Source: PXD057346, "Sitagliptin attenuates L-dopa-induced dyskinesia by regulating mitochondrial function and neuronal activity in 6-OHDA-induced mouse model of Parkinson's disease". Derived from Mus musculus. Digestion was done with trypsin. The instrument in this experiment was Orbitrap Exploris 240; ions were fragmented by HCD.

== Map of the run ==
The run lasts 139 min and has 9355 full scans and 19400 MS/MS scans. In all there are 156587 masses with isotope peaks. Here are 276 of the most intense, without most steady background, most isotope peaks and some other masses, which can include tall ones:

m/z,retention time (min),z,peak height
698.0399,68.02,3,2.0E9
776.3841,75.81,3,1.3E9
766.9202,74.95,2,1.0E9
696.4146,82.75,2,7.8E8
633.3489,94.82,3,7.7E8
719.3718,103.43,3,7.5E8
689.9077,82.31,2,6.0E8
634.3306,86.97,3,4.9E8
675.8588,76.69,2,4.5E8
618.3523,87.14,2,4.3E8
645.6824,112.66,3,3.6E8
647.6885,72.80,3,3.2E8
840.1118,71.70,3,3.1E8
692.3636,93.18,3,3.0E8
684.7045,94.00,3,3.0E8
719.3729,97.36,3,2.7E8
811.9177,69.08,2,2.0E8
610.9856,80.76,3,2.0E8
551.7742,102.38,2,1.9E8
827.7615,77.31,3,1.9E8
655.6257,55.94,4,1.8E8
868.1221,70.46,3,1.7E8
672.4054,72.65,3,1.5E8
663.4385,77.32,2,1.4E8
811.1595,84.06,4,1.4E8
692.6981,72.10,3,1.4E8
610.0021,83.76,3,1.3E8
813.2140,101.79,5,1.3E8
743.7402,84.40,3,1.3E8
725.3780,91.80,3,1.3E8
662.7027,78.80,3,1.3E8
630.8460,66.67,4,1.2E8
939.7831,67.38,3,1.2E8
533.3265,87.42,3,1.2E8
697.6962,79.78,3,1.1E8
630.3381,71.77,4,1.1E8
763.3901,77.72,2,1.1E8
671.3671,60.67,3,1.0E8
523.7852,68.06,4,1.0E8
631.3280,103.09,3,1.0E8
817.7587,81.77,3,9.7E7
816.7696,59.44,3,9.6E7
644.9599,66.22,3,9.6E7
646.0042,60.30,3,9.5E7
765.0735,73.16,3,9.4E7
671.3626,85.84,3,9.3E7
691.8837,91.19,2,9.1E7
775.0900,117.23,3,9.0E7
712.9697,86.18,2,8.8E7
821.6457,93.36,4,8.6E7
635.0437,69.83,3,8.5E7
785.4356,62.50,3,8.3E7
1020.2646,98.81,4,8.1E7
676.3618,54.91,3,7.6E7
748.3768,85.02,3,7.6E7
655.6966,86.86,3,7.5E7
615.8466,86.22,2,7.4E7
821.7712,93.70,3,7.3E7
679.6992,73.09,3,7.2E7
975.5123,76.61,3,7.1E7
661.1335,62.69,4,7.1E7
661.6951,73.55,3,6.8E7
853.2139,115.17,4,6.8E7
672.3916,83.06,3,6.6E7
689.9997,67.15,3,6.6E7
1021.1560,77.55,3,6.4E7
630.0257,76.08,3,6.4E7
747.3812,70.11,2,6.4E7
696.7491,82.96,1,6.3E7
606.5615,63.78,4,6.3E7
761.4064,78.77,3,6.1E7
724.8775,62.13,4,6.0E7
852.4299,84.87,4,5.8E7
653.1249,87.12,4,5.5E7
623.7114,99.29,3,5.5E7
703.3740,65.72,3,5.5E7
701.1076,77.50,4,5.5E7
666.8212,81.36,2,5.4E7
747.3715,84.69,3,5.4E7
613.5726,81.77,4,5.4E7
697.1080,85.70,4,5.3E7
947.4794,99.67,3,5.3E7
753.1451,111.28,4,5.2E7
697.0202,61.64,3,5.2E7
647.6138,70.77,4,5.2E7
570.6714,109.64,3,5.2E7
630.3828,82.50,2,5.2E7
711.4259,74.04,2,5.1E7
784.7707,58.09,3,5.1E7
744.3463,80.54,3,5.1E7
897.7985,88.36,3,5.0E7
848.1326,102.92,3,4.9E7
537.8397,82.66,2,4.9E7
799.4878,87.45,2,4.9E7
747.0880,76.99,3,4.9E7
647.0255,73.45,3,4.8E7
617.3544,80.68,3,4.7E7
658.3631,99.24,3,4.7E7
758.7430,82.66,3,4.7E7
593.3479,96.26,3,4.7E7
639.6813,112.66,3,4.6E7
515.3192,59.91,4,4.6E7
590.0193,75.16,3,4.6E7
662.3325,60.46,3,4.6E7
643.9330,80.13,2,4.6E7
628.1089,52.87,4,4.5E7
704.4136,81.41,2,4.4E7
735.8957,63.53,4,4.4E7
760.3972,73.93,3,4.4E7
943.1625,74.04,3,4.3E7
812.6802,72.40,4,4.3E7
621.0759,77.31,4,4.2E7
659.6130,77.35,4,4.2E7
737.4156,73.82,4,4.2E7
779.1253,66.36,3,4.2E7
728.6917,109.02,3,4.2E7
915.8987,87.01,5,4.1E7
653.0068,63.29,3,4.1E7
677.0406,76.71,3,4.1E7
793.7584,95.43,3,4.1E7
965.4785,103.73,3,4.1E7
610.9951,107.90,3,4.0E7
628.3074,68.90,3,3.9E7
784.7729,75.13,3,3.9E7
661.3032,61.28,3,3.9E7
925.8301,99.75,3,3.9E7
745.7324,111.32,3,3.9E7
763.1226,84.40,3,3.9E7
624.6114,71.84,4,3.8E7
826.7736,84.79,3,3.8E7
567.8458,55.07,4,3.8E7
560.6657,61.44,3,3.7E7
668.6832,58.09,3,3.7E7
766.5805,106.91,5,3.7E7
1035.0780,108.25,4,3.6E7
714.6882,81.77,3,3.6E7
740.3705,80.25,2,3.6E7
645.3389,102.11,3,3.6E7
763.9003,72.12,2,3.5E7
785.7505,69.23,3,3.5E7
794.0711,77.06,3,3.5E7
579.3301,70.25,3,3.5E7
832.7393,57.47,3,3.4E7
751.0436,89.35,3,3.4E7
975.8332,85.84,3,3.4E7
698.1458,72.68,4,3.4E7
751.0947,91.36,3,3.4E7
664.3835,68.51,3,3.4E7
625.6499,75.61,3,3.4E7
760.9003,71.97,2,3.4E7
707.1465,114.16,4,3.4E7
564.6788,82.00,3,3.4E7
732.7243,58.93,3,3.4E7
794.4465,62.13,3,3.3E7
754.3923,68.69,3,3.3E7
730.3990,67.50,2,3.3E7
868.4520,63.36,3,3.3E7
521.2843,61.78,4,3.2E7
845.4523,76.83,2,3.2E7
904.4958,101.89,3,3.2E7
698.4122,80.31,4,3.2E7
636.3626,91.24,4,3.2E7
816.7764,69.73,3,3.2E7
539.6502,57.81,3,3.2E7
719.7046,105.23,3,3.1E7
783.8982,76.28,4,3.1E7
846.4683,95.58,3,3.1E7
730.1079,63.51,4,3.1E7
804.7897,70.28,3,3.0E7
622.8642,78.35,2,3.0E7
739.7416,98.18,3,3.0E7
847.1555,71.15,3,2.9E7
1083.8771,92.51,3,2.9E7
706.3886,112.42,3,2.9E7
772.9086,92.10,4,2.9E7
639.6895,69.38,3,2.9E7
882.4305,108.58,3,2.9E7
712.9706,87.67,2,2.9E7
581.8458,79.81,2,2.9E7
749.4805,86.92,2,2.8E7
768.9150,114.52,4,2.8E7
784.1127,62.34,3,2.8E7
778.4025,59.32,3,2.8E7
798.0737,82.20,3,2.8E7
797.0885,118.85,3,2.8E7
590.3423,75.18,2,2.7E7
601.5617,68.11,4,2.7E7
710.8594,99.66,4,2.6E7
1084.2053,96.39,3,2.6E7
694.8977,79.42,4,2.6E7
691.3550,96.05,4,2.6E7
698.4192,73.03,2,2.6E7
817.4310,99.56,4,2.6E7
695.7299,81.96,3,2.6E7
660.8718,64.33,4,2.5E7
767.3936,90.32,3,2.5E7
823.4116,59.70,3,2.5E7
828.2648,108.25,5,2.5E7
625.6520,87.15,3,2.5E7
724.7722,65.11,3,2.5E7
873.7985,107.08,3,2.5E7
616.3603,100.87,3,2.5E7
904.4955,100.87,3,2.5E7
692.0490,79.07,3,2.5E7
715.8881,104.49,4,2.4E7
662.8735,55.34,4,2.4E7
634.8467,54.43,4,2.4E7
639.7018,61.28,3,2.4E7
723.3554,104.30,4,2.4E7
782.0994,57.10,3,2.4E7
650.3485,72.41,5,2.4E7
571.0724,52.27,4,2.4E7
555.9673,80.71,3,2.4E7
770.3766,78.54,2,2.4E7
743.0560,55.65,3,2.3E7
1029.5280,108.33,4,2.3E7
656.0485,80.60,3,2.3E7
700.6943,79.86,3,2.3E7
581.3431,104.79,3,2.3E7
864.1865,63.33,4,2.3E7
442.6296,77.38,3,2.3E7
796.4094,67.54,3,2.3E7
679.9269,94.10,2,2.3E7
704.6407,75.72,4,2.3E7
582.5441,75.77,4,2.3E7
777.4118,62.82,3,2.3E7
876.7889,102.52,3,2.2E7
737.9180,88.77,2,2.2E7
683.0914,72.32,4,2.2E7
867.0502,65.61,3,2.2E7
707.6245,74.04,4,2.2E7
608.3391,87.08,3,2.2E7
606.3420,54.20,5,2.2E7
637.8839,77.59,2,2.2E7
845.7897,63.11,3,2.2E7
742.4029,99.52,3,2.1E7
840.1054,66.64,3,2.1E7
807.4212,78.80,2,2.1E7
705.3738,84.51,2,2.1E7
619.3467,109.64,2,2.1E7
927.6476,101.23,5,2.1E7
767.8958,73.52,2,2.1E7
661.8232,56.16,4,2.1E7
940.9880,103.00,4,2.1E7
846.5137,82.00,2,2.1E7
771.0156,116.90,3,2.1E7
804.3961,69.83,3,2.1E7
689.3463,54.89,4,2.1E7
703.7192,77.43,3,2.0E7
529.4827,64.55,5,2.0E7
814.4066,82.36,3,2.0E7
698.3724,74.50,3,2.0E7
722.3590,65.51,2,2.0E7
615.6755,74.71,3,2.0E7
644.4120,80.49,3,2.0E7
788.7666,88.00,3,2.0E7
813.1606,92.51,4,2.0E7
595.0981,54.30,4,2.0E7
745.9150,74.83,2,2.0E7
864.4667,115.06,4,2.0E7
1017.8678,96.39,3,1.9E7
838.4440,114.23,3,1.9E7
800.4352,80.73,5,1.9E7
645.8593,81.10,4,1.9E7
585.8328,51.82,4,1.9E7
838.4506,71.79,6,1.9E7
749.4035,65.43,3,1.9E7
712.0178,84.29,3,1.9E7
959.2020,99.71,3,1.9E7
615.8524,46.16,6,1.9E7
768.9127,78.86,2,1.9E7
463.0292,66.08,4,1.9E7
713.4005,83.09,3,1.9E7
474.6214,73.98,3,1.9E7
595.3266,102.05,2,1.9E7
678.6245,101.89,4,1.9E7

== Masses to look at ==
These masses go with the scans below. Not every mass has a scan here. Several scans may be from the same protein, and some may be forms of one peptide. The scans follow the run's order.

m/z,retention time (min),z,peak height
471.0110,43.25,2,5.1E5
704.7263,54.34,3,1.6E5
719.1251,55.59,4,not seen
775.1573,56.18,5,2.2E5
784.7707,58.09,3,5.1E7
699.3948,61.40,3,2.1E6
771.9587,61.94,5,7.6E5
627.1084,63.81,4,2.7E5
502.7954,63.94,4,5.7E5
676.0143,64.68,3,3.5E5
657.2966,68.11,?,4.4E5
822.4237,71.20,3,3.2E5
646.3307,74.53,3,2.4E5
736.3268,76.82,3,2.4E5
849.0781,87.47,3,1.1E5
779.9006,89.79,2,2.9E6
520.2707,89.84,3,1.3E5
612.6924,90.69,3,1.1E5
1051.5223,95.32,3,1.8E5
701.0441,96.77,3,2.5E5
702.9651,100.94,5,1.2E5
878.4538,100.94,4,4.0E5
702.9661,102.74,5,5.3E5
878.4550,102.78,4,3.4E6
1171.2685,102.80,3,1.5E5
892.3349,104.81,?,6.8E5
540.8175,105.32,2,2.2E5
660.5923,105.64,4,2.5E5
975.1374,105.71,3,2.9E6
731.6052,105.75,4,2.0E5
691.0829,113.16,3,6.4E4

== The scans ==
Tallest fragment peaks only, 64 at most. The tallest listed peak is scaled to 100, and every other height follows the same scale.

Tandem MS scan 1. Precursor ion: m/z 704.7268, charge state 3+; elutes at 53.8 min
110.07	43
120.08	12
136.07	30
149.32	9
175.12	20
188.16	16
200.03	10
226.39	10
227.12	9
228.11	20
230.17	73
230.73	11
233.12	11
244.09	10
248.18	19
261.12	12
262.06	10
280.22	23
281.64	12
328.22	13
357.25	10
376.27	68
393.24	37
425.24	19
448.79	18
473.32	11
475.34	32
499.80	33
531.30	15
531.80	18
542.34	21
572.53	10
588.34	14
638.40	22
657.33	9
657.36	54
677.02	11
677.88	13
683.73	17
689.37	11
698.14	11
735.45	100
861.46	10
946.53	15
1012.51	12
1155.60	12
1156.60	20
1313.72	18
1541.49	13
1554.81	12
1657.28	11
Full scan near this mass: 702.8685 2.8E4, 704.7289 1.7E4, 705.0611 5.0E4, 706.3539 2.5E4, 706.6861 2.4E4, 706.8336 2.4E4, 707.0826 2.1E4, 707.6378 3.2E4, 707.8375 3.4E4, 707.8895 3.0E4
Candidates, best first:
- [+229.1629]-K[+229.1629]M[+15.9949]DVGGLSDPYVK[+229.1629] [very high]
Protein: Synaptotagmin-1 (Syt1, P46096) (or a close relative)
Fragment assignments: 136.07 (Y immonium), 230.17 (tag ion), 376.27 (y1), 425.24 (b3^2+), 475.34 (y2), 531.80 (b6^2+), 588.34 (b7^2+), 638.40 (y3), 689.37 (b9^2+), 735.45 (y4), 1313.72 (b9-CH4SO)

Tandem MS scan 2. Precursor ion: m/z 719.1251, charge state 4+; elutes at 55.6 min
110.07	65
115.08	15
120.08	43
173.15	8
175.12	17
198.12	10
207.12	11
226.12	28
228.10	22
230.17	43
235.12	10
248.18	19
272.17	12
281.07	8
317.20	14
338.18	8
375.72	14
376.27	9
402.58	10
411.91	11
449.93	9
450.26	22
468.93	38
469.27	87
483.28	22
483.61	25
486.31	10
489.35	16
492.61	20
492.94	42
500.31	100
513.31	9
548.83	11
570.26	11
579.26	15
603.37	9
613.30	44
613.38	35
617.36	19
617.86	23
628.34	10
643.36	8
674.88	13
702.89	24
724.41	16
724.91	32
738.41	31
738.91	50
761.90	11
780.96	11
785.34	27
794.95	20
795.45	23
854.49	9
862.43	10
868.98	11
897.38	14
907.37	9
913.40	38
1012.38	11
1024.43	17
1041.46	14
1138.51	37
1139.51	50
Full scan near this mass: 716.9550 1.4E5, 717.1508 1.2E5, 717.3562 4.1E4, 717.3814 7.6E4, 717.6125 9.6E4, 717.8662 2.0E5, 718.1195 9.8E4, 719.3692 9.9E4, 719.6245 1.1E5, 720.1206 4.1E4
Candidates, best first:
- [+229.1629]-SPVEK[+229.1629]PHNGALFPQQGDFQYR [very high]
Protein: Solute carrier family 35 member E1 (Slc35e1, Q8CD26)
Fragment assignments: 110.07 (H immonium), 120.08 (F immonium), 175.12 (y1), 198.12 (int(PQ-CO)), 207.12 (int(PH-CO)), 226.12 (int(PQ)), 230.17 (tag ion), 235.12 (int(PH)), 317.20 (b1), 338.18 (y2), 411.91 (b7^3+), 449.93 (b8^3+), 468.93 (b9^3+), 492.61 (b10^3+), 500.31 (b5^2+), 513.31 (b3), 548.83 (b6^2+), 613.30 (y4), 617.36 (b7^2+), 617.86 (b7^2+ M+1), 702.89 (b9^2+), 738.41 (b10^2+), 738.91 (b10^2+ M+1), 785.34 (y6), 794.95 (b11^2+), 795.45 (b11^2+ M+1), 913.40 (y7), 1024.43 (y8-NH3), 1041.46 (y8), 1138.51 (y9), 1139.51 (y9 M+1)

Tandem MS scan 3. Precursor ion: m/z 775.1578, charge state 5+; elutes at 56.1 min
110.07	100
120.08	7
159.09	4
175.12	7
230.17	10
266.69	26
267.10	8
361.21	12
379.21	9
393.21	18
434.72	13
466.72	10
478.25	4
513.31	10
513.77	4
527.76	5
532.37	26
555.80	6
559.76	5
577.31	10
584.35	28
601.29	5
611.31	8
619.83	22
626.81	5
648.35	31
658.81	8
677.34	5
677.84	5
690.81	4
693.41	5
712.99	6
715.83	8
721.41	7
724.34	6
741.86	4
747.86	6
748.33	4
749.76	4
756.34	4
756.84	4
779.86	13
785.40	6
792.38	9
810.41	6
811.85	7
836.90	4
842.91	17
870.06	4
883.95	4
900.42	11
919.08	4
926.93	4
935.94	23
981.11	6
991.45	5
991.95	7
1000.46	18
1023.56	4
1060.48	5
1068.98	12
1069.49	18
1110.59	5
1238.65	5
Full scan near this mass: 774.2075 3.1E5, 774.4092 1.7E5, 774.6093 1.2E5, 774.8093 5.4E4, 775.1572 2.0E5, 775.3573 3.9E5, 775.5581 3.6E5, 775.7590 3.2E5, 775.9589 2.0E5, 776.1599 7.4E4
Candidates, best first:
- [+229.1629]-M[+15.9949]TVAHM[+15.9949]WFDNQIHEADTTEDQSGATFDK[+229.1629]R [very high]
Protein: Sodium/potassium-transporting ATPase subunit alpha-2 (Atp1a2, Q6PIE5)
Fragment assignments: 110.07 (H immonium), 120.08 (F immonium), 159.09 (W immonium), 175.12 (y1), 230.17 (tag ion), 266.69 (y2^2+), 267.10 (int(HE)), 393.21 (b5^2+), 466.72 (b6^2+), 478.25 (b2), 513.31 (b3-CH4SO), 532.37 (y2), 555.80 (y8^2+), 559.76 (b7^2+), 577.31 (b3), 584.35 (b4-CH4SO), 611.31 (y9-NH3^2+), 619.83 (y9^2+), 648.35 (b4), 677.34 (y10^2+), 677.84 (y10^2+ M+1), 690.81 (b9^2+), 712.99 (y17^3+), 721.41 (b5-CH4SO), 741.86 (y11^2+), 785.40 (b5), 792.38 (y12^2+), 811.85 (b11^2+), 842.91 (y13^2+), 900.42 (y14^2+), 926.93 (y15-H2O^2+), 935.94 (y15^2+), 991.45 (y16-H2O^2+), 991.95 (y16-NH3^2+), 1000.46 (y16^2+), 1023.56 (y7), 1060.48 (y17-NH3^2+), 1068.98 (y17^2+), 1069.49 (y17^2+ M+1), 1110.59 (y8), 1238.65 (y9)

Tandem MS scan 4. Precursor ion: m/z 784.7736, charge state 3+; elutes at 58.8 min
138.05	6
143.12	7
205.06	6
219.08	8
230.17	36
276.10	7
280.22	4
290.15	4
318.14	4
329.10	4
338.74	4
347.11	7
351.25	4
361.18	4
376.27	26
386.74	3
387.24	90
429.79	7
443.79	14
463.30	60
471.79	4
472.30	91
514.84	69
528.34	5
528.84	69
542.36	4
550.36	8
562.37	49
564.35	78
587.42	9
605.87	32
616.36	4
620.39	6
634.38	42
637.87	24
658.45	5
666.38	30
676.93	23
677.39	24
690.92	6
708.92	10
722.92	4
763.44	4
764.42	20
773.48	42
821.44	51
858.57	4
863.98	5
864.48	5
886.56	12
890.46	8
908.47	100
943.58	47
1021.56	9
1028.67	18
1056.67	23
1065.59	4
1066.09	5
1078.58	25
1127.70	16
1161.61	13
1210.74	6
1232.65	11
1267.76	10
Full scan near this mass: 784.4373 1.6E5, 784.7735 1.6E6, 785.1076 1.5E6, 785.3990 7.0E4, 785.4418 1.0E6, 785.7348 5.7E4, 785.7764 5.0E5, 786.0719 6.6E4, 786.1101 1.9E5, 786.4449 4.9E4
Candidates, best first:
- [+229.1629]-K[+229.1629]ADIGIAM[+15.9949]GISGSDVSK[+229.1629] [very high]
Protein: Sodium/potassium-transporting ATPase subunit alpha-2 (Atp1a2, Q6PIE5)
Fragment assignments: 205.06 (int(M[+15.9949]G)), 219.08 (int(AM[+15.9949])), 230.17 (tag ion), 276.10 (int(AM[+15.9949]G)), 318.14 (int(M[+15.9949]GI)), 347.11 (int(SGSD)), 376.27 (y1), 387.24 (b3^2+), 443.79 (b4^2+), 463.30 (y2), 472.30 (b5^2+), 528.84 (b6^2+), 562.37 (y3), 564.35 (b7^2+), 587.42 (b1), 637.87 (b8^2+), 658.45 (b2), 666.38 (b9^2+), 677.39 (y4), 722.92 (b10^2+), 763.44 (p-CH4SO^3+), 764.42 (y5), 773.48 (b3), 821.44 (y6), 858.57 (a4), 886.56 (b4), 890.46 (y7-H2O), 908.47 (y7), 943.58 (b5), 1021.56 (y8), 1028.67 (a6), 1056.67 (b6), 1078.58 (y9), 1127.70 (b7), 1161.61 (y10-CH4SO), 1210.74 (b8-CH4SO), 1232.65 (y11-CH4SO), 1267.76 (b9-CH4SO)

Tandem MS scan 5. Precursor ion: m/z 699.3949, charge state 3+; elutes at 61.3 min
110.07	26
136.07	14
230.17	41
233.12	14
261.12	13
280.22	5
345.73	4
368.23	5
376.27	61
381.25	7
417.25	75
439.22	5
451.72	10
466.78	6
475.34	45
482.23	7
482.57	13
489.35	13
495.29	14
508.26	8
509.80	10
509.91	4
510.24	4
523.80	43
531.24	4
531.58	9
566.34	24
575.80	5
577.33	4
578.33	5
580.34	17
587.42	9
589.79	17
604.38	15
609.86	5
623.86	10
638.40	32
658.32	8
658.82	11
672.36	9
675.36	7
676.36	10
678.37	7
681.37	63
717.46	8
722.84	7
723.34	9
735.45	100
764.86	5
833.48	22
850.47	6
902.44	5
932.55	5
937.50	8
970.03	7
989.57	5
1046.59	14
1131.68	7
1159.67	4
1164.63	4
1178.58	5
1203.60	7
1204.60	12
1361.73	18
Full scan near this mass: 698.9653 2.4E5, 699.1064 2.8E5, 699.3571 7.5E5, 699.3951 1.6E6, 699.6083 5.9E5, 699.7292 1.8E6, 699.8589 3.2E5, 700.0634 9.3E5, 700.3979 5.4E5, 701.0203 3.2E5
Compared with scan 1, the neutral mass is about 16.00 Da lighter. Recurring here: that scan's y1, y2, y3 and y4. Shifted by that mass, divided by the ion's charge: scan 1's b3^2+ to 417.25, b6^2+ to 523.80, b7^2+ to 580.34, b9^2+ to 681.37.
Candidates, best first:
- [+229.1629]-K[+229.1629]MDVGGLSDPYVK[+229.1629] [very high]
Protein: Synaptotagmin-1 (Syt1, P46096) (or a close relative)
Fragment assignments: 136.07 (Y immonium), 230.17 (tag ion), 233.12 (int(PY-CO)), 261.12 (int(PY)), 368.23 (y4^2+), 376.27 (y1), 417.25 (b3^2+), 466.78 (b4^2+), 475.34 (y2), 495.29 (b5^2+), 523.80 (b6^2+), 580.34 (b7^2+), 587.42 (b1), 623.86 (b8^2+), 638.40 (y3), 672.36 (b9-H2O^2+), 681.37 (b9^2+), 735.45 (y4), 833.48 (b3), 850.47 (y5), 932.55 (b4), 937.50 (y6), 989.57 (b5), 1046.59 (b6), 1131.68 (a7), 1159.67 (b7), 1164.63 (y9), 1361.73 (b9)

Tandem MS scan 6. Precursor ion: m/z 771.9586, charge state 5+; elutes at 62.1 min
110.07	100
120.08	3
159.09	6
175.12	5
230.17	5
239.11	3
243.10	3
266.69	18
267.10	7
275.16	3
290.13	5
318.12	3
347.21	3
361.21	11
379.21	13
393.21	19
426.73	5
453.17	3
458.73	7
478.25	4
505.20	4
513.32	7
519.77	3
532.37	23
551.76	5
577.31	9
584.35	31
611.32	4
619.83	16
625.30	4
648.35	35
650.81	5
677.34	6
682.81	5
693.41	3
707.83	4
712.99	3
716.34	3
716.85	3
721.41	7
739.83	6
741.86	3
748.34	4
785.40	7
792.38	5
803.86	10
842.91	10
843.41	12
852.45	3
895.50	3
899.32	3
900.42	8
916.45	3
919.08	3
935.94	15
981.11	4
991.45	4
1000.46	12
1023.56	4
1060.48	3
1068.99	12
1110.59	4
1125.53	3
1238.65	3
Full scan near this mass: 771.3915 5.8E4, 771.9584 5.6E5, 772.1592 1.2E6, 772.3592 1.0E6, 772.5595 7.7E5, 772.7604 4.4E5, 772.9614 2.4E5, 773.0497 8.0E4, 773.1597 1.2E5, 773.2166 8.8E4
Compared with scan 3, the neutral mass is about 16.00 Da lighter. Shared peaks include scan 3's y11^2+, y12^2+, y13^2+, y14^2+, y15^2+, y16^2+, y17^2+ and y17^3+. Shifted by that mass, divided by the ion's charge: scan 3's b6^2+ to 458.73, b7^2+ to 551.76, b9^2+ to 682.81, b11^2+ to 803.86.
Candidates, best first:
- [+229.1629]-M[+15.9949]TVAHMWFDNQIHEADTTEDQSGATFDK[+229.1629]R [very high]
Protein: Sodium/potassium-transporting ATPase subunit alpha-2 (Atp1a2, Q6PIE5)
Fragment assignments: 110.07 (H immonium), 120.08 (F immonium), 159.09 (W immonium), 175.12 (y1), 230.17 (tag ion), 239.11 (int(HE-CO)), 243.10 (int(NQ)), 266.69 (y2^2+), 267.10 (int(HE)), 290.13 (int(MW-CO)), 318.12 (int(MW)), 393.21 (b5^2+), 453.17 (int(HEAD)), 458.73 (b6^2+), 478.25 (b2), 505.20 (int(FDNQ)), 513.32 (b3-CH4SO), 532.37 (y2), 551.76 (b7^2+), 577.31 (b3), 584.35 (b4-CH4SO), 611.32 (y9-NH3^2+), 619.83 (y9^2+), 625.30 (b8^2+), 648.35 (b4), 677.34 (y10^2+), 682.81 (b9^2+), 712.99 (y17^3+), 721.41 (b5-CH4SO), 739.83 (b10^2+), 741.86 (y11^2+), 785.40 (b5), 792.38 (y12^2+), 803.86 (b11^2+), 842.91 (y13^2+), 843.41 (y13^2+ M+1), 852.45 (b6-CH4SO), 895.50 (y5), 900.42 (y14^2+), 916.45 (b6), 935.94 (y15^2+), 991.45 (y16-H2O^2+), 1000.46 (y16^2+), 1023.56 (y7), 1060.48 (y17-NH3^2+), 1068.99 (y17^2+), 1110.59 (y8), 1125.53 (y18^2+), 1238.65 (y9)

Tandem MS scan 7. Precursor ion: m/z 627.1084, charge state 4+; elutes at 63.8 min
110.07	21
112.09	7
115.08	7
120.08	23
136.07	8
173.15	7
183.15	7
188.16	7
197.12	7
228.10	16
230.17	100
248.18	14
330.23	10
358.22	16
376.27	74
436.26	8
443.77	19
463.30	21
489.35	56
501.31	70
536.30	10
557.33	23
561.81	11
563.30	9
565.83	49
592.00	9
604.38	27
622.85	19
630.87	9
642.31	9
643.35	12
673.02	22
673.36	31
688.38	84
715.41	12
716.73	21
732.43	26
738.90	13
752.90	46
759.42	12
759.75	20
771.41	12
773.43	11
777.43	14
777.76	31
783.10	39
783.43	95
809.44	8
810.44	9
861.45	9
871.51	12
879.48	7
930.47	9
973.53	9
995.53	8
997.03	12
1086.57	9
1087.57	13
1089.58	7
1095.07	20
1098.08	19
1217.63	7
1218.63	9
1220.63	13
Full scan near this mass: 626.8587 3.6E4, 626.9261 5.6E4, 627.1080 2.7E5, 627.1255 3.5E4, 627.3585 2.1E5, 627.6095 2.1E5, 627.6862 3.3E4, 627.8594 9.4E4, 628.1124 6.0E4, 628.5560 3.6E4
Candidates, best first:
- [+229.1629]-QGGGK[+229.1629]LNFDELRQDLK[+229.1629] [very high]
Protein: Polycystin-2 (Pkd2, O35245)
Fragment assignments: 112.09 (R-NH3 immonium), 120.08 (F immonium), 230.17 (tag ion), 330.23 (a1), 358.22 (b1), 376.27 (y1), 436.26 (y5-NH3^2+), 443.77 (b5^2+), 489.35 (y2), 501.31 (y6^2+), 557.33 (b7^2+), 565.83 (y7^2+), 592.00 (b12^3+), 604.38 (y3), 622.85 (p-NH3^4+), 630.87 (b8^2+), 673.02 (b14^3+), 673.36 (b14^3+ M+1), 688.38 (b9^2+), 715.41 (y4-NH3), 716.73 (y15^3+), 732.43 (y4), 752.90 (b10^2+), 809.44 (b11^2+), 810.44 (y11^2+), 871.51 (y5-NH3)

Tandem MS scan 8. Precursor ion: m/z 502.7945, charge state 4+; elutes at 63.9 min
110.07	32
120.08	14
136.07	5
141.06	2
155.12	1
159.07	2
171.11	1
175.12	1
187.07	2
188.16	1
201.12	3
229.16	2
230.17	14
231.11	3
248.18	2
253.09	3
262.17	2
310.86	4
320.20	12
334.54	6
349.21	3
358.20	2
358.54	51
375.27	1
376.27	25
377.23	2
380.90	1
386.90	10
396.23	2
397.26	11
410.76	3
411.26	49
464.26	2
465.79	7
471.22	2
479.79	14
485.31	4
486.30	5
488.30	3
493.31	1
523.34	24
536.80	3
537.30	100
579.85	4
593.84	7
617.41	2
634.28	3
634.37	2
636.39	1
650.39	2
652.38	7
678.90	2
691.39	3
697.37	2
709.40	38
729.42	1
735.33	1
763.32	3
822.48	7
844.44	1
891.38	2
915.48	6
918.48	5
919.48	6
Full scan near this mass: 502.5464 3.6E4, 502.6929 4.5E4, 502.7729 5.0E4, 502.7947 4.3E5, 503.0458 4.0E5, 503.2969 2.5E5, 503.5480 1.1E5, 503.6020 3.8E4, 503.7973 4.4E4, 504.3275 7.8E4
Candidates, best first:
- [+229.1629]-FSK[+229.1629]HDIIGEFK[+229.1629] [very high]
Protein: Synaptotagmin-1 (Syt1, P46096)
Fragment assignments: 110.07 (H immonium), 120.08 (F immonium), 159.07 (int(GE-CO)), 171.11 (int(IG)), 187.07 (int(GE)), 230.17 (tag ion), 253.09 (int(HD)), 262.17 (y2^2+), 320.20 (b4^3+), 358.54 (b5^3+), 376.27 (y1), 377.23 (b1), 396.23 (b6^3+), 411.26 (b3^2+), 464.26 (b2), 479.79 (b4^2+), 523.34 (y2), 537.30 (b5^2+), 593.84 (b6^2+), 634.37 (y3-H2O), 650.39 (b7^2+), 652.38 (y3), 678.90 (b8^2+), 691.39 (y4-H2O), 697.37 (int(SK[+229.1629]HD)), 709.40 (y4), 822.48 (y5)

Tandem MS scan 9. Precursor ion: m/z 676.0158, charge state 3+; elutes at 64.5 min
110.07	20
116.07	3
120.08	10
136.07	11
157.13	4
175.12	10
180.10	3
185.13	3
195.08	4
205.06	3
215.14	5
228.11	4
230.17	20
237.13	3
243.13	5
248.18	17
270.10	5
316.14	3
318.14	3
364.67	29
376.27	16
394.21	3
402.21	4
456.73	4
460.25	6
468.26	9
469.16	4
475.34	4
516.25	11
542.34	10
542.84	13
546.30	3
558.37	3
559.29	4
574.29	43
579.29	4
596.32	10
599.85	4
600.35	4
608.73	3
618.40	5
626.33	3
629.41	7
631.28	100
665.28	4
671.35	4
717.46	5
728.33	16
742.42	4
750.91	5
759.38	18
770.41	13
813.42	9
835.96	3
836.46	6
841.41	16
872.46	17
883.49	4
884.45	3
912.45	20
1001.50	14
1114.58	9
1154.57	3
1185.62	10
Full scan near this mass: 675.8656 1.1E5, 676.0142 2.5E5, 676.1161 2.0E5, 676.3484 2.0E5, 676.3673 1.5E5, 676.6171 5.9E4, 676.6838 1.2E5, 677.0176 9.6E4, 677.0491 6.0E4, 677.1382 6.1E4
Candidates, best first:
- [+229.1629]-GDNDPLALELYQGHVR [very high]
Protein: Slit homolog 3 protein (Slit3, Q9WVB4)
Fragment assignments: 110.07 (H immonium), 136.07 (Y immonium), 157.13 (int(LA-CO)), 175.12 (y1), 185.13 (int(LA)), 195.08 (int(GH)), 215.14 (int(LE-CO)), 230.17 (tag ion), 237.13 (int(HV)), 243.13 (int(LE)), 394.21 (y3-NH3), 402.21 (b2), 468.26 (y4), 516.25 (b3), 579.29 (y5-NH3), 596.32 (y5), 631.28 (b4), 728.33 (b5), 759.38 (y6), 813.42 (a6), 841.41 (b6), 872.46 (y7), 884.45 (a7), 912.45 (b7), 1001.50 (y8), 1114.58 (y9), 1154.57 (b9), 1185.62 (y10)

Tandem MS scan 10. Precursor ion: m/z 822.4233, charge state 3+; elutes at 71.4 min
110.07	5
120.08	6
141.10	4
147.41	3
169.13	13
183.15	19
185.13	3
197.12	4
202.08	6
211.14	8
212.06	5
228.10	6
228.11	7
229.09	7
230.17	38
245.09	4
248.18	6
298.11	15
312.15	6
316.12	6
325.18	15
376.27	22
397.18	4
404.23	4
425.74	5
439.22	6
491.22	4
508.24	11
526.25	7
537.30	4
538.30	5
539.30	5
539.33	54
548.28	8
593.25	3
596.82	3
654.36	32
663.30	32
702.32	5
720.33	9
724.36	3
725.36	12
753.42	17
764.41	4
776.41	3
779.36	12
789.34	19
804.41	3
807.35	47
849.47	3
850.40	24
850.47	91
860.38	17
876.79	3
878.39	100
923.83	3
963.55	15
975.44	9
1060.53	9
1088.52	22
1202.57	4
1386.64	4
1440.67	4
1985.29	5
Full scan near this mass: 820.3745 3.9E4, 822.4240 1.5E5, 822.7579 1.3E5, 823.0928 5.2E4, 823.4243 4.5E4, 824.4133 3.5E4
Candidates, best first:
- [+229.1629]-SSGSDGSAPINNSVIPVDYK[+229.1629] [very high]
Protein: Dual specificity calcium/calmodulin-dependent 3',5'-cyclic nucleotide phosphodiesterase 1C (Pde1c, Q64338)
Fragment assignments: 169.13 (int(PV-CO)), 183.15 (int(PI-CO)), 197.12 (int(PV)), 202.08 (int(NS)), 211.14 (int(PI)), 229.09 (int(NN)), 230.17 (tag ion), 298.11 (int(NNS-H2O)), 312.15 (int(PVD)), 316.12 (int(NNS)), 325.18 (int(PIN)), 376.27 (y1), 404.23 (b2), 425.74 (y5^2+), 439.22 (int(PINN)), 526.25 (int(PINNS)), 539.33 (y2), 548.28 (b4), 654.36 (y3), 663.30 (b5), 702.32 (b6-H2O), 720.33 (b6), 753.42 (y4), 779.36 (a7), 789.34 (b7-H2O), 807.35 (b7), 850.40 (a8), 850.47 (y5), 860.38 (b8-H2O), 878.39 (b8), 963.55 (y6), 975.44 (b9), 1060.53 (a10), 1088.52 (b10), 1202.57 (b11)

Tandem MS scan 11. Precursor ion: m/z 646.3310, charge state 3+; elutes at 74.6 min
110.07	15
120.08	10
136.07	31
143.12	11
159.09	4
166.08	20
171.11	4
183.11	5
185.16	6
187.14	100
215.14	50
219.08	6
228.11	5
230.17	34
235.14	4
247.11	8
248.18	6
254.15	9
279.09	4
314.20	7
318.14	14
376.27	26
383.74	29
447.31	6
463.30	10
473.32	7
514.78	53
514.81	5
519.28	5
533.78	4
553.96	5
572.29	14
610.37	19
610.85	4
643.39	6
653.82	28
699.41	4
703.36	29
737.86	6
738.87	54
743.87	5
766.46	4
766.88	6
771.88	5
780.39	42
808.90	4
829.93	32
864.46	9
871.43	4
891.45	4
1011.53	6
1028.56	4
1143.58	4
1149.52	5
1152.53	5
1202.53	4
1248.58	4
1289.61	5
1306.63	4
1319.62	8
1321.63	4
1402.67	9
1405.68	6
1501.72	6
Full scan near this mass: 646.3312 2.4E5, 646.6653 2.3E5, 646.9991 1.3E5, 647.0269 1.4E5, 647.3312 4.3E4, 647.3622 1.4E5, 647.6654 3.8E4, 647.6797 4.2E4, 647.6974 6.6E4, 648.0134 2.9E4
Candidates, best first:
- TLVM[+15.9949]AVYDFDRFSK[+229.1629] [very high]
Protein: Synaptotagmin-1 (Syt1, P46096)
Fragment assignments: 120.08 (F immonium), 136.07 (Y immonium), 143.12 (int(AV-CO)), 171.11 (int(AV)), 187.14 (a2), 215.14 (b2), 219.08 (int(M[+15.9949]A)), 230.17 (tag ion), 247.11 (int(VM[+15.9949])), 279.09 (int(YD)), 314.20 (b3), 318.14 (int(VM[+15.9949]A)), 376.27 (y1), 383.74 (y4^2+), 463.30 (y2), 514.78 (y6^2+), 572.29 (y7^2+), 610.37 (y3), 653.82 (y8^2+), 703.36 (y9^2+), 738.87 (y10^2+), 766.46 (y4), 864.46 (y5-NH3), 1011.53 (y6-NH3), 1028.56 (y6), 1143.58 (y7), 1289.61 (y8-NH3), 1306.63 (y8)

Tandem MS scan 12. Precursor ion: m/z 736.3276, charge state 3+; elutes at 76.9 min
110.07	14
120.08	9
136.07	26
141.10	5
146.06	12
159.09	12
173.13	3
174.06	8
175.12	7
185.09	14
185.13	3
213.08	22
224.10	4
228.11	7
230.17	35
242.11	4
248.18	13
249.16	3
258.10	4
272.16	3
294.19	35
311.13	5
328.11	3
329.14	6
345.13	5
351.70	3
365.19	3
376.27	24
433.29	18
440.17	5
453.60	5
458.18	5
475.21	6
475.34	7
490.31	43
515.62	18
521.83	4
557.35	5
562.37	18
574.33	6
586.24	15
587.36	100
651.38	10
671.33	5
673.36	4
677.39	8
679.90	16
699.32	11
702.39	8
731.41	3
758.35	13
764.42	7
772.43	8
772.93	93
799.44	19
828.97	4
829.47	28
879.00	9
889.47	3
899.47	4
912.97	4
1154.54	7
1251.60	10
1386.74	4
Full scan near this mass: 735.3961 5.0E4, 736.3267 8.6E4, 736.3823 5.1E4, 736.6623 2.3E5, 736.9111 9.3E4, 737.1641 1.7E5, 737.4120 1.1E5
Candidates, best first:
- [+42.0106]-MEPSGSEQLYEDPDPGGK[+229.1629] [high]
Protein: Transmembrane and coiled-coil domains protein 1 (Tmcc1, Q69ZZ6)
Fragment assignments: 136.07 (Y immonium), 146.06 (a1), 174.06 (b1), 224.10 (int(PSG-H2O)), 230.17 (tag ion), 242.11 (int(PSG)), 294.19 (y4^2+), 328.11 (int(DPD)), 329.14 (int(PSGS)), 345.13 (int(SEQ)), 351.70 (y5^2+), 376.27 (y1), 433.29 (y2), 458.18 (int(PSGSE)), 490.31 (y3), 586.24 (int(PSGSEQ)), 587.36 (y4), 702.39 (y5), 799.44 (y6)

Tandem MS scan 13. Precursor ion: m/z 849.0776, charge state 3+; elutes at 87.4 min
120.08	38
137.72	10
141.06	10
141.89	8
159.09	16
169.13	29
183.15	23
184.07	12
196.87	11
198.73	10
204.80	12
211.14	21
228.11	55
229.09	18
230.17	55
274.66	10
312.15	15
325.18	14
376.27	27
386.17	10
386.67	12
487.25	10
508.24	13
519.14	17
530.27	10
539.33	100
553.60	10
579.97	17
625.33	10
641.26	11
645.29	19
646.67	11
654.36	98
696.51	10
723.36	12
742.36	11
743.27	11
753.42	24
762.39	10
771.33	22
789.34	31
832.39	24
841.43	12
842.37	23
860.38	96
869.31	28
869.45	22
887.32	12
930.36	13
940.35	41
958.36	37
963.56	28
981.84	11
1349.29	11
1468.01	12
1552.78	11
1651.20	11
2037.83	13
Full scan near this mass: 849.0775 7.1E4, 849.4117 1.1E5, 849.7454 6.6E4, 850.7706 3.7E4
Candidates, best first:
- [+229.1629]-SS[+79.9663]GSDGSAPINNSVIPVDYK[+229.1629] [low]
- [+229.1629]-SSGS[+79.9663]DGSAPINNSVIPVDYK[+229.1629] [low]
- [+229.1629]-S[+79.9663]SGSDGSAPINNSVIPVDYK[+229.1629] [very low]
Protein: Dual specificity calcium/calmodulin-dependent 3',5'-cyclic nucleotide phosphodiesterase 1C (Pde1c, Q64338)
Fragment assignments (top candidate): 183.15 (int(PI-CO)), 211.14 (int(PI)), 229.09 (int(NN)), 230.17 (tag ion), 312.15 (int(PVD)), 325.18 (int(PIN)), 376.27 (y1), 530.27 (b4-H3PO4), 539.33 (y2), 645.29 (b5-H3PO4), 654.36 (y3), 743.27 (b5), 753.42 (y4), 789.34 (b7-H3PO4), 860.38 (b8-H3PO4), 869.31 (b7-H2O), 887.32 (b7), 930.36 (a8), 940.35 (b8-H2O), 958.36 (b8), 963.56 (y6)

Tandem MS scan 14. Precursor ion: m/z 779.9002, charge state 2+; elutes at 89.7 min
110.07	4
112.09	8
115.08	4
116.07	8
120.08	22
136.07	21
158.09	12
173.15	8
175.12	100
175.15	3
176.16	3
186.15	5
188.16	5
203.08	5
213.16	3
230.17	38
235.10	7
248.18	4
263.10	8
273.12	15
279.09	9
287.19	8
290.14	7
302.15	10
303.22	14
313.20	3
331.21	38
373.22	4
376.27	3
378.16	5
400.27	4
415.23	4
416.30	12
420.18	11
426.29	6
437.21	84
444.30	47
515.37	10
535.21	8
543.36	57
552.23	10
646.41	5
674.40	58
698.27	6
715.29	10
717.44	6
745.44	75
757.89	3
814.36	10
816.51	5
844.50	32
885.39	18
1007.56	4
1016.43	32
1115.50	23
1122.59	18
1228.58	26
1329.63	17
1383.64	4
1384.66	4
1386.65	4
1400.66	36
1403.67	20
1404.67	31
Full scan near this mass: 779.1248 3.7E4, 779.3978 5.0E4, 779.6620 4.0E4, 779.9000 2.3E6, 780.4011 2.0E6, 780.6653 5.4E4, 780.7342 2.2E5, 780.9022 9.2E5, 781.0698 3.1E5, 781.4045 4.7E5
Candidates, best first:
- [+229.1629]-TLVMAVYDFDR [very high]
Protein: Synaptotagmin-1 (Syt1, P46096)
Fragment assignments: 112.09 (R-NH3 immonium), 120.08 (F immonium), 136.07 (Y immonium), 158.09 (y1-NH3), 175.12 (y1), 203.08 (int(MA)), 213.16 (int(LV)), 230.17 (tag ion), 235.10 (int(DF-CO)), 263.10 (int(DF)), 273.12 (y2-NH3), 279.09 (int(YD)), 290.14 (y2), 302.15 (int(VMA)), 303.22 (a1), 331.21 (b1), 378.16 (int(VYD)), 415.23 (int(LVMA)), 416.30 (a2), 420.18 (y3-NH3), 426.29 (b2-H2O), 437.21 (y3), 444.30 (b2), 515.37 (a3), 535.21 (y4-NH3), 543.36 (b3), 552.23 (y4), 646.41 (a4), 674.40 (b4), 698.27 (y5-NH3), 715.29 (y5), 717.44 (a5), 745.44 (b5), 814.36 (y6), 816.51 (a6), 844.50 (b6), 885.39 (y7), 1007.56 (b7), 1016.43 (y8), 1115.50 (y9), 1122.59 (b8), 1228.58 (y10)

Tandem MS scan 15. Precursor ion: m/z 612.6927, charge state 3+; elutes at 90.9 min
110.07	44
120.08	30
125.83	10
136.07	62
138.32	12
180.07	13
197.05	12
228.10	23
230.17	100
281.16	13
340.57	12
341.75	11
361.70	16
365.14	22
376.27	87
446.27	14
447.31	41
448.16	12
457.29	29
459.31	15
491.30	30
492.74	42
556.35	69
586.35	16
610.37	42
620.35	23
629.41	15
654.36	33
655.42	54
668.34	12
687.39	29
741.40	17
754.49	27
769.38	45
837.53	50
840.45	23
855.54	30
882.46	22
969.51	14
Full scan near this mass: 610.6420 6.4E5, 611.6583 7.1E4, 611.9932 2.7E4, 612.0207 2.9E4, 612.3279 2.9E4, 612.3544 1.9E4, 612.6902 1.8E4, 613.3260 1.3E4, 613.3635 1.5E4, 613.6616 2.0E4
Candidates, best first:
- [+229.1629]-VQVVVTVLDYDK[+229.1629] [very high]
Protein: Synaptotagmin-1 (Syt1, P46096) (or a close relative)
Fragment assignments: 136.07 (Y immonium), 230.17 (tag ion), 376.27 (y1), 457.29 (b2), 491.30 (y2), 556.35 (b3), 654.36 (y3), 655.42 (b4), 754.49 (b5), 769.38 (y4), 837.53 (b6-H2O), 855.54 (b6), 882.46 (y5)

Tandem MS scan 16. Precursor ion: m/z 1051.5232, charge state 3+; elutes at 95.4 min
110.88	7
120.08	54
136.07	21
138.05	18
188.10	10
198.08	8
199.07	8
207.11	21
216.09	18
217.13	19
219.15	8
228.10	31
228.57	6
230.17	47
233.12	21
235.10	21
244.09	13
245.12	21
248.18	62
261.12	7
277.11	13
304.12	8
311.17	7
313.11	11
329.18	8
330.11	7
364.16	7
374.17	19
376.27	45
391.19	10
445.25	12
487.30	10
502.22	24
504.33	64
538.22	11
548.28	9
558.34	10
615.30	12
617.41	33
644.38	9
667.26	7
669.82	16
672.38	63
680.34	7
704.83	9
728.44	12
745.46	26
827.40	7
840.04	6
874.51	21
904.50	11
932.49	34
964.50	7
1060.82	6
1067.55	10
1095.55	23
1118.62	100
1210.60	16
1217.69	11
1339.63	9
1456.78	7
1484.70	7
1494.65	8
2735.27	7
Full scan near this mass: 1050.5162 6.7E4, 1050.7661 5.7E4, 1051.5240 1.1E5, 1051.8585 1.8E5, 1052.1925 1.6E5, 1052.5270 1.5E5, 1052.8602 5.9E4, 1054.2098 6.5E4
Candidates, best first:
- [+229.1629]-NTLNPYYNESFSFEVPFEQIQK[+229.1629] [very high]
Protein: Synaptotagmin-1 (Syt1, P46096)
Fragment assignments: 120.08 (F immonium), 136.07 (Y immonium), 207.11 (int(SF-CO)), 216.09 (int(NE-CO)), 217.13 (int(PF-CO)), 230.17 (tag ion), 233.12 (int(PY-CO)), 235.10 (int(SF)), 244.09 (int(NE)), 245.12 (int(PF)), 261.12 (int(PY)), 277.11 (int(FE)), 311.17 (int(TLN-H2O)), 329.18 (int(TLN)), 374.17 (int(PFE)), 376.27 (y1), 445.25 (b2), 487.30 (y2-NH3), 502.22 (int(PFEQ)), 504.33 (y2), 538.22 (int(NPYY)), 558.34 (b3), 615.30 (int(PFEQI)), 617.41 (y3), 644.38 (a4), 667.26 (int(PYYNE)), 672.38 (b4), 728.44 (y4-NH3), 745.46 (y4), 874.51 (y5), 904.50 (a6), 932.49 (b6), 1067.55 (a7), 1095.55 (b7), 1118.62 (y7), 1217.69 (y8)

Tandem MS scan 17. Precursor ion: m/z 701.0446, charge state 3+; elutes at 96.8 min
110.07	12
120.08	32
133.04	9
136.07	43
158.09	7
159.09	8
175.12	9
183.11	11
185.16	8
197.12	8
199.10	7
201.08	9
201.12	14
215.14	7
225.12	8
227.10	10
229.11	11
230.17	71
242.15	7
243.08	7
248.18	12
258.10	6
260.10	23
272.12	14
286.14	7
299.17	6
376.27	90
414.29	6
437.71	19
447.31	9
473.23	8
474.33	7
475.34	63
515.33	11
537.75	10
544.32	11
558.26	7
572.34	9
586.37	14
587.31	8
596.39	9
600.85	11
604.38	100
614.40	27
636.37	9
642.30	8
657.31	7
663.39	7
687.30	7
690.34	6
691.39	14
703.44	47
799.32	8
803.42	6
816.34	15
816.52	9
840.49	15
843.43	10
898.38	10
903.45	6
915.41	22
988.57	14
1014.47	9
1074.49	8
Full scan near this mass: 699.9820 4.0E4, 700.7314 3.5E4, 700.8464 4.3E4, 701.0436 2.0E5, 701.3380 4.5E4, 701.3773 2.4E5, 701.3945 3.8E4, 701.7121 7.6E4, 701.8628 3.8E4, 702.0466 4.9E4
Candidates, best first:
- MQINAEEVVVGDLVEVK[+229.1629] [very high]
Protein: Sodium/potassium-transporting ATPase subunit alpha-2 (Atp1a2, Q6PIE5)
Fragment assignments: 201.08 (int(AE)), 201.12 (int(EV-CO)), 229.11 (int(EV)), 230.17 (tag ion), 242.15 (int(QI)), 243.08 (b2-NH3), 260.10 (b2), 272.12 (int(VGD)), 286.14 (int(GDL)), 299.17 (int(INA)), 376.27 (y1), 475.34 (y2), 544.32 (y8^2+), 558.26 (b5), 586.37 (y3-H2O), 604.38 (y3), 687.30 (b6), 703.44 (y4), 799.32 (b7-NH3), 816.34 (b7), 816.52 (y5), 898.38 (b8-NH3), 915.41 (b8), 988.57 (y7), 1014.47 (b9)

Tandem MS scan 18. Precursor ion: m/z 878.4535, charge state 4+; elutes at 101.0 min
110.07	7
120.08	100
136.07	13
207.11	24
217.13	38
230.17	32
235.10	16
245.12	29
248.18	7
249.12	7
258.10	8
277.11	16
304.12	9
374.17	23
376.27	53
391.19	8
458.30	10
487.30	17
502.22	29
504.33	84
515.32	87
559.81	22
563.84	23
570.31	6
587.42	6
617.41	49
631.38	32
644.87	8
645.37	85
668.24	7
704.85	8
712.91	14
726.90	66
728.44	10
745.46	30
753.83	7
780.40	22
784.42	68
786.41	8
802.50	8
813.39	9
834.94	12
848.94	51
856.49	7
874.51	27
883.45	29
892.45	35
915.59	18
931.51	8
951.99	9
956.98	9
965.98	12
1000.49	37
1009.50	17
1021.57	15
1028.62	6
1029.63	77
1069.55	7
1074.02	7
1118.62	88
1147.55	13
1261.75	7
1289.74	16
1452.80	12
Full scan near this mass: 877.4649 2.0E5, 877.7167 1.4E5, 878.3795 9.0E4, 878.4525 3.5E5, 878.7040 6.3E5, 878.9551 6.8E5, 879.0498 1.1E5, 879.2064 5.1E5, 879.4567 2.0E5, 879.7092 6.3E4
Against scan 16, the neutral mass is about 358.24 Da heavier. Recurring here: that scan's y1, y2, y3, y4, y5 and y7.
Candidates, best first:
- [+229.1629]-K[+229.1629]NTLNPYYN[+0.9840]ESFSFEVPFEQIQK[+229.1629] [very high]
Protein: Synaptotagmin-1 (Syt1, P46096)
Fragment assignments: 120.08 (F immonium), 136.07 (Y immonium), 207.11 (int(SF-CO)), 217.13 (int(PF-CO)), 230.17 (tag ion), 235.10 (int(SF)), 245.12 (int(PF)), 249.12 (int(FE-CO)), 258.10 (int(EQ)), 277.11 (int(FE)), 374.17 (int(PFE)), 376.27 (y1), 458.30 (b4^2+), 487.30 (y2-NH3), 502.22 (int(PFEQ)), 504.33 (y2), 515.32 (b5^2+), 559.81 (y7^2+), 563.84 (b6^2+), 587.42 (b1), 617.41 (y3), 645.37 (b7^2+), 668.24 (int(PYYN[+0.9840]E)), 726.90 (b8^2+), 728.44 (y4-NH3), 745.46 (y4), 784.42 (b9^2+), 802.50 (b3), 848.94 (b10^2+), 856.49 (y5-H2O), 874.51 (y5), 883.45 (b11-H2O^2+), 892.45 (b11^2+), 915.59 (b4), 956.98 (b12-H2O^2+), 965.98 (b12^2+), 1000.49 (b13-H2O^2+), 1009.50 (b13^2+), 1021.57 (y6), 1029.63 (b5), 1074.02 (b14-H2O^2+), 1118.62 (y7), 1147.55 (b15^2+), 1261.75 (a7), 1289.74 (b7), 1452.80 (b8)

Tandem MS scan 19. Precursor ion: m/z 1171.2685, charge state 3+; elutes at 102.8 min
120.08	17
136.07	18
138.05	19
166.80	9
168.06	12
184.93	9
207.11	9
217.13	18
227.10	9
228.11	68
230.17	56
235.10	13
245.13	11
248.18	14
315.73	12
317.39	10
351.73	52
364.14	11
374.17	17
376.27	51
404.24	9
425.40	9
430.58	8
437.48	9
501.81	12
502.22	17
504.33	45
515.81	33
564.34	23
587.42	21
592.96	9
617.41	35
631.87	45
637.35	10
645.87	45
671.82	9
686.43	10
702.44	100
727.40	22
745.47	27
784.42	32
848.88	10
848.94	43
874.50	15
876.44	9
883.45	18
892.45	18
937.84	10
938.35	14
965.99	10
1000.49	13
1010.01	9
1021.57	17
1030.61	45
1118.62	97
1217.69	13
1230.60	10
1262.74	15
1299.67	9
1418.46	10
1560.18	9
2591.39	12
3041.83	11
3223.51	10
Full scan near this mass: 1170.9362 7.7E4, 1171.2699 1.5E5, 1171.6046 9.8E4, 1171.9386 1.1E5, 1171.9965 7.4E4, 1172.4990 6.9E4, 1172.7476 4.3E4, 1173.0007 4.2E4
Candidates, best first:
- [+229.1629]-K[+229.1629]N[+0.9840]TLNPYYNESFSFEVPFEQIQK[+229.1629] at M+1 [high]
Protein: Synaptotagmin-1 (Syt1, P46096)
Fragment assignments: 120.08 (F immonium), 136.07 (Y immonium), 207.11 (int(SF-CO)), 217.13 (int(PF-CO)), 230.17 (tag ion), 235.10 (int(SF)), 245.13 (int(PF)), 351.73 (b2^2+), 364.14 (int(ESF)), 374.17 (int(PFE)), 376.27 (y1), 502.22 (int(PFEQ)), 504.33 (y2), 515.81 (b5^2+), 564.34 (b6^2+), 587.42 (b1), 617.41 (y3), 637.35 (b7-NH3^2+), 645.87 (b7^2+), 702.44 (b2), 727.40 (b8^2+), 745.47 (y4), 784.42 (b9^2+), 848.94 (b10^2+), 874.50 (y5), 883.45 (b11-H2O^2+), 892.45 (b11^2+), 965.99 (b12^2+), 1000.49 (b13-H2O^2+), 1021.57 (y6), 1030.61 (b5), 1118.62 (y7), 1217.69 (y8)

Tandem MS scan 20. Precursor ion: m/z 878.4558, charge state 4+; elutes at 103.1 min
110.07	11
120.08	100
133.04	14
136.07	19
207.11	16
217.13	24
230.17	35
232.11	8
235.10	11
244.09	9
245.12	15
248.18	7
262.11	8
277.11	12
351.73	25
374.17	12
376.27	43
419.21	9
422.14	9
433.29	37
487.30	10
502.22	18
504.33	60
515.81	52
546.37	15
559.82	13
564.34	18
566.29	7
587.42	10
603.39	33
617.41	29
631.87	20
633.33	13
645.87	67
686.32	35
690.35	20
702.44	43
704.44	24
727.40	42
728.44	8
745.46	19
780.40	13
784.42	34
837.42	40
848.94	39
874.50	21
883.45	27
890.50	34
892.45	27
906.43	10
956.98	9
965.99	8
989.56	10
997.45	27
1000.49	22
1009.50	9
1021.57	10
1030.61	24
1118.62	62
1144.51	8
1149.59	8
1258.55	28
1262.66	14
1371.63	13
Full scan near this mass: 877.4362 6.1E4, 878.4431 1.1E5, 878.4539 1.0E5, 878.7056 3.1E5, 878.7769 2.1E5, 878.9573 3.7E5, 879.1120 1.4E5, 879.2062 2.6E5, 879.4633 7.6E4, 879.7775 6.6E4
Same precursor as scan 18, but 2 min later. A modification may sit on another residue here, which would move the fragments between the two sites. Recurring here: that scan's y1, y2, y3, y4, y5, y6, y7 and y7^2+.
Candidates, best first:
- [+229.1629]-K[+229.1629]N[+0.9840]TLNPYYNESFSFEVPFEQIQK[+229.1629] [very high]
Protein: Synaptotagmin-1 (Syt1, P46096)
Fragment assignments: 120.08 (F immonium), 136.07 (Y immonium), 207.11 (int(SF-CO)), 217.13 (int(PF-CO)), 230.17 (tag ion), 235.10 (int(SF)), 244.09 (int(NE)), 245.12 (int(PF)), 277.11 (int(FE)), 351.73 (b2^2+), 374.17 (int(PFE)), 376.27 (y1), 487.30 (y2-NH3), 502.22 (int(PFEQ)), 504.33 (y2), 515.81 (b5^2+), 559.82 (y7^2+), 564.34 (b6^2+), 587.42 (b1), 617.41 (y3), 645.87 (b7^2+), 702.44 (b2), 727.40 (b8^2+), 728.44 (y4-NH3), 745.46 (y4), 784.42 (b9^2+), 848.94 (b10^2+), 874.50 (y5), 883.45 (b11-H2O^2+), 892.45 (b11^2+), 956.98 (b12-H2O^2+), 965.99 (b12^2+), 1000.49 (b13-H2O^2+), 1009.50 (b13^2+), 1021.57 (y6), 1030.61 (b5), 1118.62 (y7)

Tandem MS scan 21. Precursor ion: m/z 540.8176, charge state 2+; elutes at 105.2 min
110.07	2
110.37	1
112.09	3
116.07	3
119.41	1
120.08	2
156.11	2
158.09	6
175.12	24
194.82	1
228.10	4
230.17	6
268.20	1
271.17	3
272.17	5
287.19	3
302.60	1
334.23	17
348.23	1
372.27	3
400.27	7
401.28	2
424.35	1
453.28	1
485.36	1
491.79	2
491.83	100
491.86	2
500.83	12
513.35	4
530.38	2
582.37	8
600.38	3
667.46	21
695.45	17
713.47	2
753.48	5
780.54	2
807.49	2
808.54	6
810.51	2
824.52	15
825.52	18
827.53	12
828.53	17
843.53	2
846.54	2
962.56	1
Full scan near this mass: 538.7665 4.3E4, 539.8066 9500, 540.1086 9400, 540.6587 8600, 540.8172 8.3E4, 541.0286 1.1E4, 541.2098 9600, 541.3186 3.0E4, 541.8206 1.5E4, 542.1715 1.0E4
Candidates, best first: no reliable match

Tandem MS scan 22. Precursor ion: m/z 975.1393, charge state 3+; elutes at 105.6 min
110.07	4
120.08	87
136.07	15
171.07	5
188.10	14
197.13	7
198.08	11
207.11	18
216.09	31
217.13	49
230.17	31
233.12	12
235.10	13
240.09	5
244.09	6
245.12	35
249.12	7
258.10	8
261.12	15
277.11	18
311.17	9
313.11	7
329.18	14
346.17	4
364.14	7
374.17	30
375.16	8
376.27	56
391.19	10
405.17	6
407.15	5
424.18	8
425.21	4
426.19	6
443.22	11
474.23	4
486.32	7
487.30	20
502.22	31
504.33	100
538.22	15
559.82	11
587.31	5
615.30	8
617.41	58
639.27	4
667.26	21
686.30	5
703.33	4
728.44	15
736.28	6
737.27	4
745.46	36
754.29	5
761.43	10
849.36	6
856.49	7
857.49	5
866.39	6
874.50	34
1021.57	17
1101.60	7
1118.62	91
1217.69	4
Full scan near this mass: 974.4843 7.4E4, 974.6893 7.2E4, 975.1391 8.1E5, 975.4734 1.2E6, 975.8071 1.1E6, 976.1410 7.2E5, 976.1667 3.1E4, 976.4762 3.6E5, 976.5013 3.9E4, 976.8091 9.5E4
Against scan 16, this peptide measures about 229.15 Da lighter. Recurring here: scan 16's y1, y2, y3, y4, y5, y7 and y8. Moved by the same mass: that scan's b3 to 329.18, b4 to 443.22, b6 to 703.33, b7 to 866.39.
Candidates, best first:
- NTLNPYYNESFSFEVPFEQIQK[+229.1629] [very high]
Protein: Synaptotagmin-1 (Syt1, P46096)
Fragment assignments: 120.08 (F immonium), 136.07 (Y immonium), 188.10 (a2), 197.13 (int(VP)), 198.08 (b2-H2O), 207.11 (int(SF-CO)), 216.09 (b2), 217.13 (int(PF-CO)), 230.17 (tag ion), 233.12 (int(PY-CO)), 235.10 (int(SF)), 240.09 (int(EQ-H2O)), 244.09 (int(NE)), 245.12 (int(PF)), 249.12 (int(FE-CO)), 258.10 (int(EQ)), 261.12 (int(PY)), 277.11 (int(FE)), 311.17 (b3-H2O), 329.18 (b3), 364.14 (int(ESF)), 374.17 (int(PFE)), 375.16 (int(NPY)), 376.27 (y1), 405.17 (int(FEQ)), 407.15 (int(YNE)), 424.18 (int(PYY)), 425.21 (b4-H2O), 426.19 (b4-NH3), 443.22 (b4), 486.32 (y2-H2O), 487.30 (y2-NH3), 502.22 (int(PFEQ)), 504.33 (y2), 538.22 (int(NPYY)), 559.82 (y7^2+), 615.30 (int(PFEQI)), 617.41 (y3), 667.26 (int(PYYNE)), 686.30 (b6-NH3), 703.33 (b6), 728.44 (y4-NH3), 745.46 (y4), 754.29 (int(PYYNES)), 849.36 (b7-NH3), 856.49 (y5-H2O), 857.49 (y5-NH3), 866.39 (b7), 874.50 (y5), 1021.57 (y6), 1101.60 (y7-NH3), 1118.62 (y7), 1217.69 (y8)

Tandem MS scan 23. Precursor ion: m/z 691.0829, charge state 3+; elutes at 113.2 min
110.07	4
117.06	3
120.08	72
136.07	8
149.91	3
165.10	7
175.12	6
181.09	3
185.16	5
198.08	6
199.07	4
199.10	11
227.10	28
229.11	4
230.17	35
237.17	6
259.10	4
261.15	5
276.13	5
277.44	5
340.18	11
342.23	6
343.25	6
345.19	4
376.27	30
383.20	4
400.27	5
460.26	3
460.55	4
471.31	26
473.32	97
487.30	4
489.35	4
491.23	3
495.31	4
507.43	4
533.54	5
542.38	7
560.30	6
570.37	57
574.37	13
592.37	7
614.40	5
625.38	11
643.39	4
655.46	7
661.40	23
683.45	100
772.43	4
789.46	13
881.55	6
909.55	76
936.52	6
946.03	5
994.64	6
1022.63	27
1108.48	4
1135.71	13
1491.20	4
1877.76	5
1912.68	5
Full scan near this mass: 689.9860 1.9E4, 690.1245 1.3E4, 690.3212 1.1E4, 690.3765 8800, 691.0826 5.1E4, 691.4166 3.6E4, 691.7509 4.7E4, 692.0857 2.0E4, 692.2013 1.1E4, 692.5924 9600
Candidates, best first:
- [+229.1629]-LQVLPELLFQSTPK[+229.1629] [very high]
Protein: Slit homolog 3 protein (Slit3, Q9WVB4)
Fragment assignments: 120.08 (F immonium), 181.09 (int(TP-H2O)), 199.10 (int(TP)), 227.10 (int(PE)), 230.17 (tag ion), 237.17 (y2^2+), 261.15 (int(LF)), 276.13 (int(FQ)), 340.18 (int(LPE)), 343.25 (b1), 376.27 (y1), 471.31 (b2), 473.32 (y2), 542.38 (a3), 570.37 (b3), 574.37 (y3), 643.39 (y4-H2O), 655.46 (a4), 661.40 (y4), 683.45 (b4), 772.43 (y5-NH3), 789.46 (y5), 881.55 (a6), 909.55 (b6), 936.52 (y6), 994.64 (a7), 1022.63 (b7), 1135.71 (b8)

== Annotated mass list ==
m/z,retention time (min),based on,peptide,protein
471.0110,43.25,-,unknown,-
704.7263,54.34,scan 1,[+229.1629]-K[+229.1629]M[+15.9949]DVGGLSDPYVK[+229.1629],Syt1 (or a close relative)
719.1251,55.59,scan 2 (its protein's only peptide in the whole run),[+229.1629]-SPVEK[+229.1629]PHNGALFPQQGDFQYR,Slc35e1 (rests on one peptide)
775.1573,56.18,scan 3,[+229.1629]-M[+15.9949]TVAHM[+15.9949]WFDNQIHEADTTEDQSGATFDK[+229.1629]R,Atp1a2
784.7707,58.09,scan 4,[+229.1629]-K[+229.1629]ADIGIAM[+15.9949]GISGSDVSK[+229.1629],Atp1a2
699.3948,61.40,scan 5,[+229.1629]-K[+229.1629]MDVGGLSDPYVK[+229.1629],Syt1 (or a close relative)
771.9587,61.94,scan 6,[+229.1629]-M[+15.9949]TVAHMWFDNQIHEADTTEDQSGATFDK[+229.1629]R,Atp1a2
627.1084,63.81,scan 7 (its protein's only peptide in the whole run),[+229.1629]-QGGGK[+229.1629]LNFDELRQDLK[+229.1629],Pkd2 (rests on one peptide)
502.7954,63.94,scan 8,[+229.1629]-FSK[+229.1629]HDIIGEFK[+229.1629],Syt1
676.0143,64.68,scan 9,[+229.1629]-GDNDPLALELYQGHVR,Slit3
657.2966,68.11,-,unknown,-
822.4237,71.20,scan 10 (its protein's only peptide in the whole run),[+229.1629]-SSGSDGSAPINNSVIPVDYK[+229.1629],Pde1c (rests on one peptide)
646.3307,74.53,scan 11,TLVM[+15.9949]AVYDFDRFSK[+229.1629],Syt1
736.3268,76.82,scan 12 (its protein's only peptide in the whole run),[+42.0106]-MEPSGSEQLYEDPDPGGK[+229.1629],Tmcc1 (rests on one peptide)
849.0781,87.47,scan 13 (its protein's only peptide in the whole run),[+229.1629]-SS[+79.9663]GSDGSAPINNSVIPVDYK[+229.1629] (site uncertain),Pde1c (rests on one peptide)
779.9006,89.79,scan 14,[+229.1629]-TLVMAVYDFDR,Syt1
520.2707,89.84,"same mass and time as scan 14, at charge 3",[+229.1629]-TLVMAVYDFDR,Syt1
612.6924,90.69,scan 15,[+229.1629]-VQVVVTVLDYDK[+229.1629],Syt1 (or a close relative)
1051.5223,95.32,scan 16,[+229.1629]-NTLNPYYNESFSFEVPFEQIQK[+229.1629],Syt1
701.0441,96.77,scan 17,MQINAEEVVVGDLVEVK[+229.1629],Atp1a2
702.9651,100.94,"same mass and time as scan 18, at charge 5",[+229.1629]-K[+229.1629]NTLNPYYN[+0.9840]ESFSFEVPFEQIQK[+229.1629],Syt1
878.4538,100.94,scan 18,[+229.1629]-K[+229.1629]NTLNPYYN[+0.9840]ESFSFEVPFEQIQK[+229.1629],Syt1
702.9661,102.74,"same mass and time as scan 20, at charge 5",[+229.1629]-K[+229.1629]N[+0.9840]TLNPYYNESFSFEVPFEQIQK[+229.1629],Syt1
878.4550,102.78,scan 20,[+229.1629]-K[+229.1629]N[+0.9840]TLNPYYNESFSFEVPFEQIQK[+229.1629],Syt1
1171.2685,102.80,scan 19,[+229.1629]-K[+229.1629]N[+0.9840]TLNPYYNESFSFEVPFEQIQK[+229.1629] at M+1,Syt1
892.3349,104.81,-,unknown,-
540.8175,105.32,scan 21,unknown,-
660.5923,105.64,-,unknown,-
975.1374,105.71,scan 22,NTLNPYYNESFSFEVPFEQIQK[+229.1629],Syt1
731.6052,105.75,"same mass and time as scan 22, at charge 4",NTLNPYYNESFSFEVPFEQIQK[+229.1629],Syt1
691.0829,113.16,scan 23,[+229.1629]-LQVLPELLFQSTPK[+229.1629],Slit3

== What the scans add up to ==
- Scans 1, 5, 8, 11, 14, 15, 16, 18, 19, 20 and 22: 7 peptides of Synaptotagmin-1 (Syt1, P46096). These scans cover residues 223-244, 301-313 and 332-366 of its 421 residues. 2 of the peptides could also come from a close relative.
- Scans 3, 4, 6 and 17: 3 peptides of Sodium/potassium-transporting ATPase subunit alpha-2 (Atp1a2, Q6PIE5). These scans cover residues 176-192, 384-412 and 724-740 of its 1020 residues.
- Scans 9 and 23: 2 peptides of Slit homolog 3 protein (Slit3, Q9WVB4). These scans cover residues 121-134 and 1199-1214 of its 1523 residues.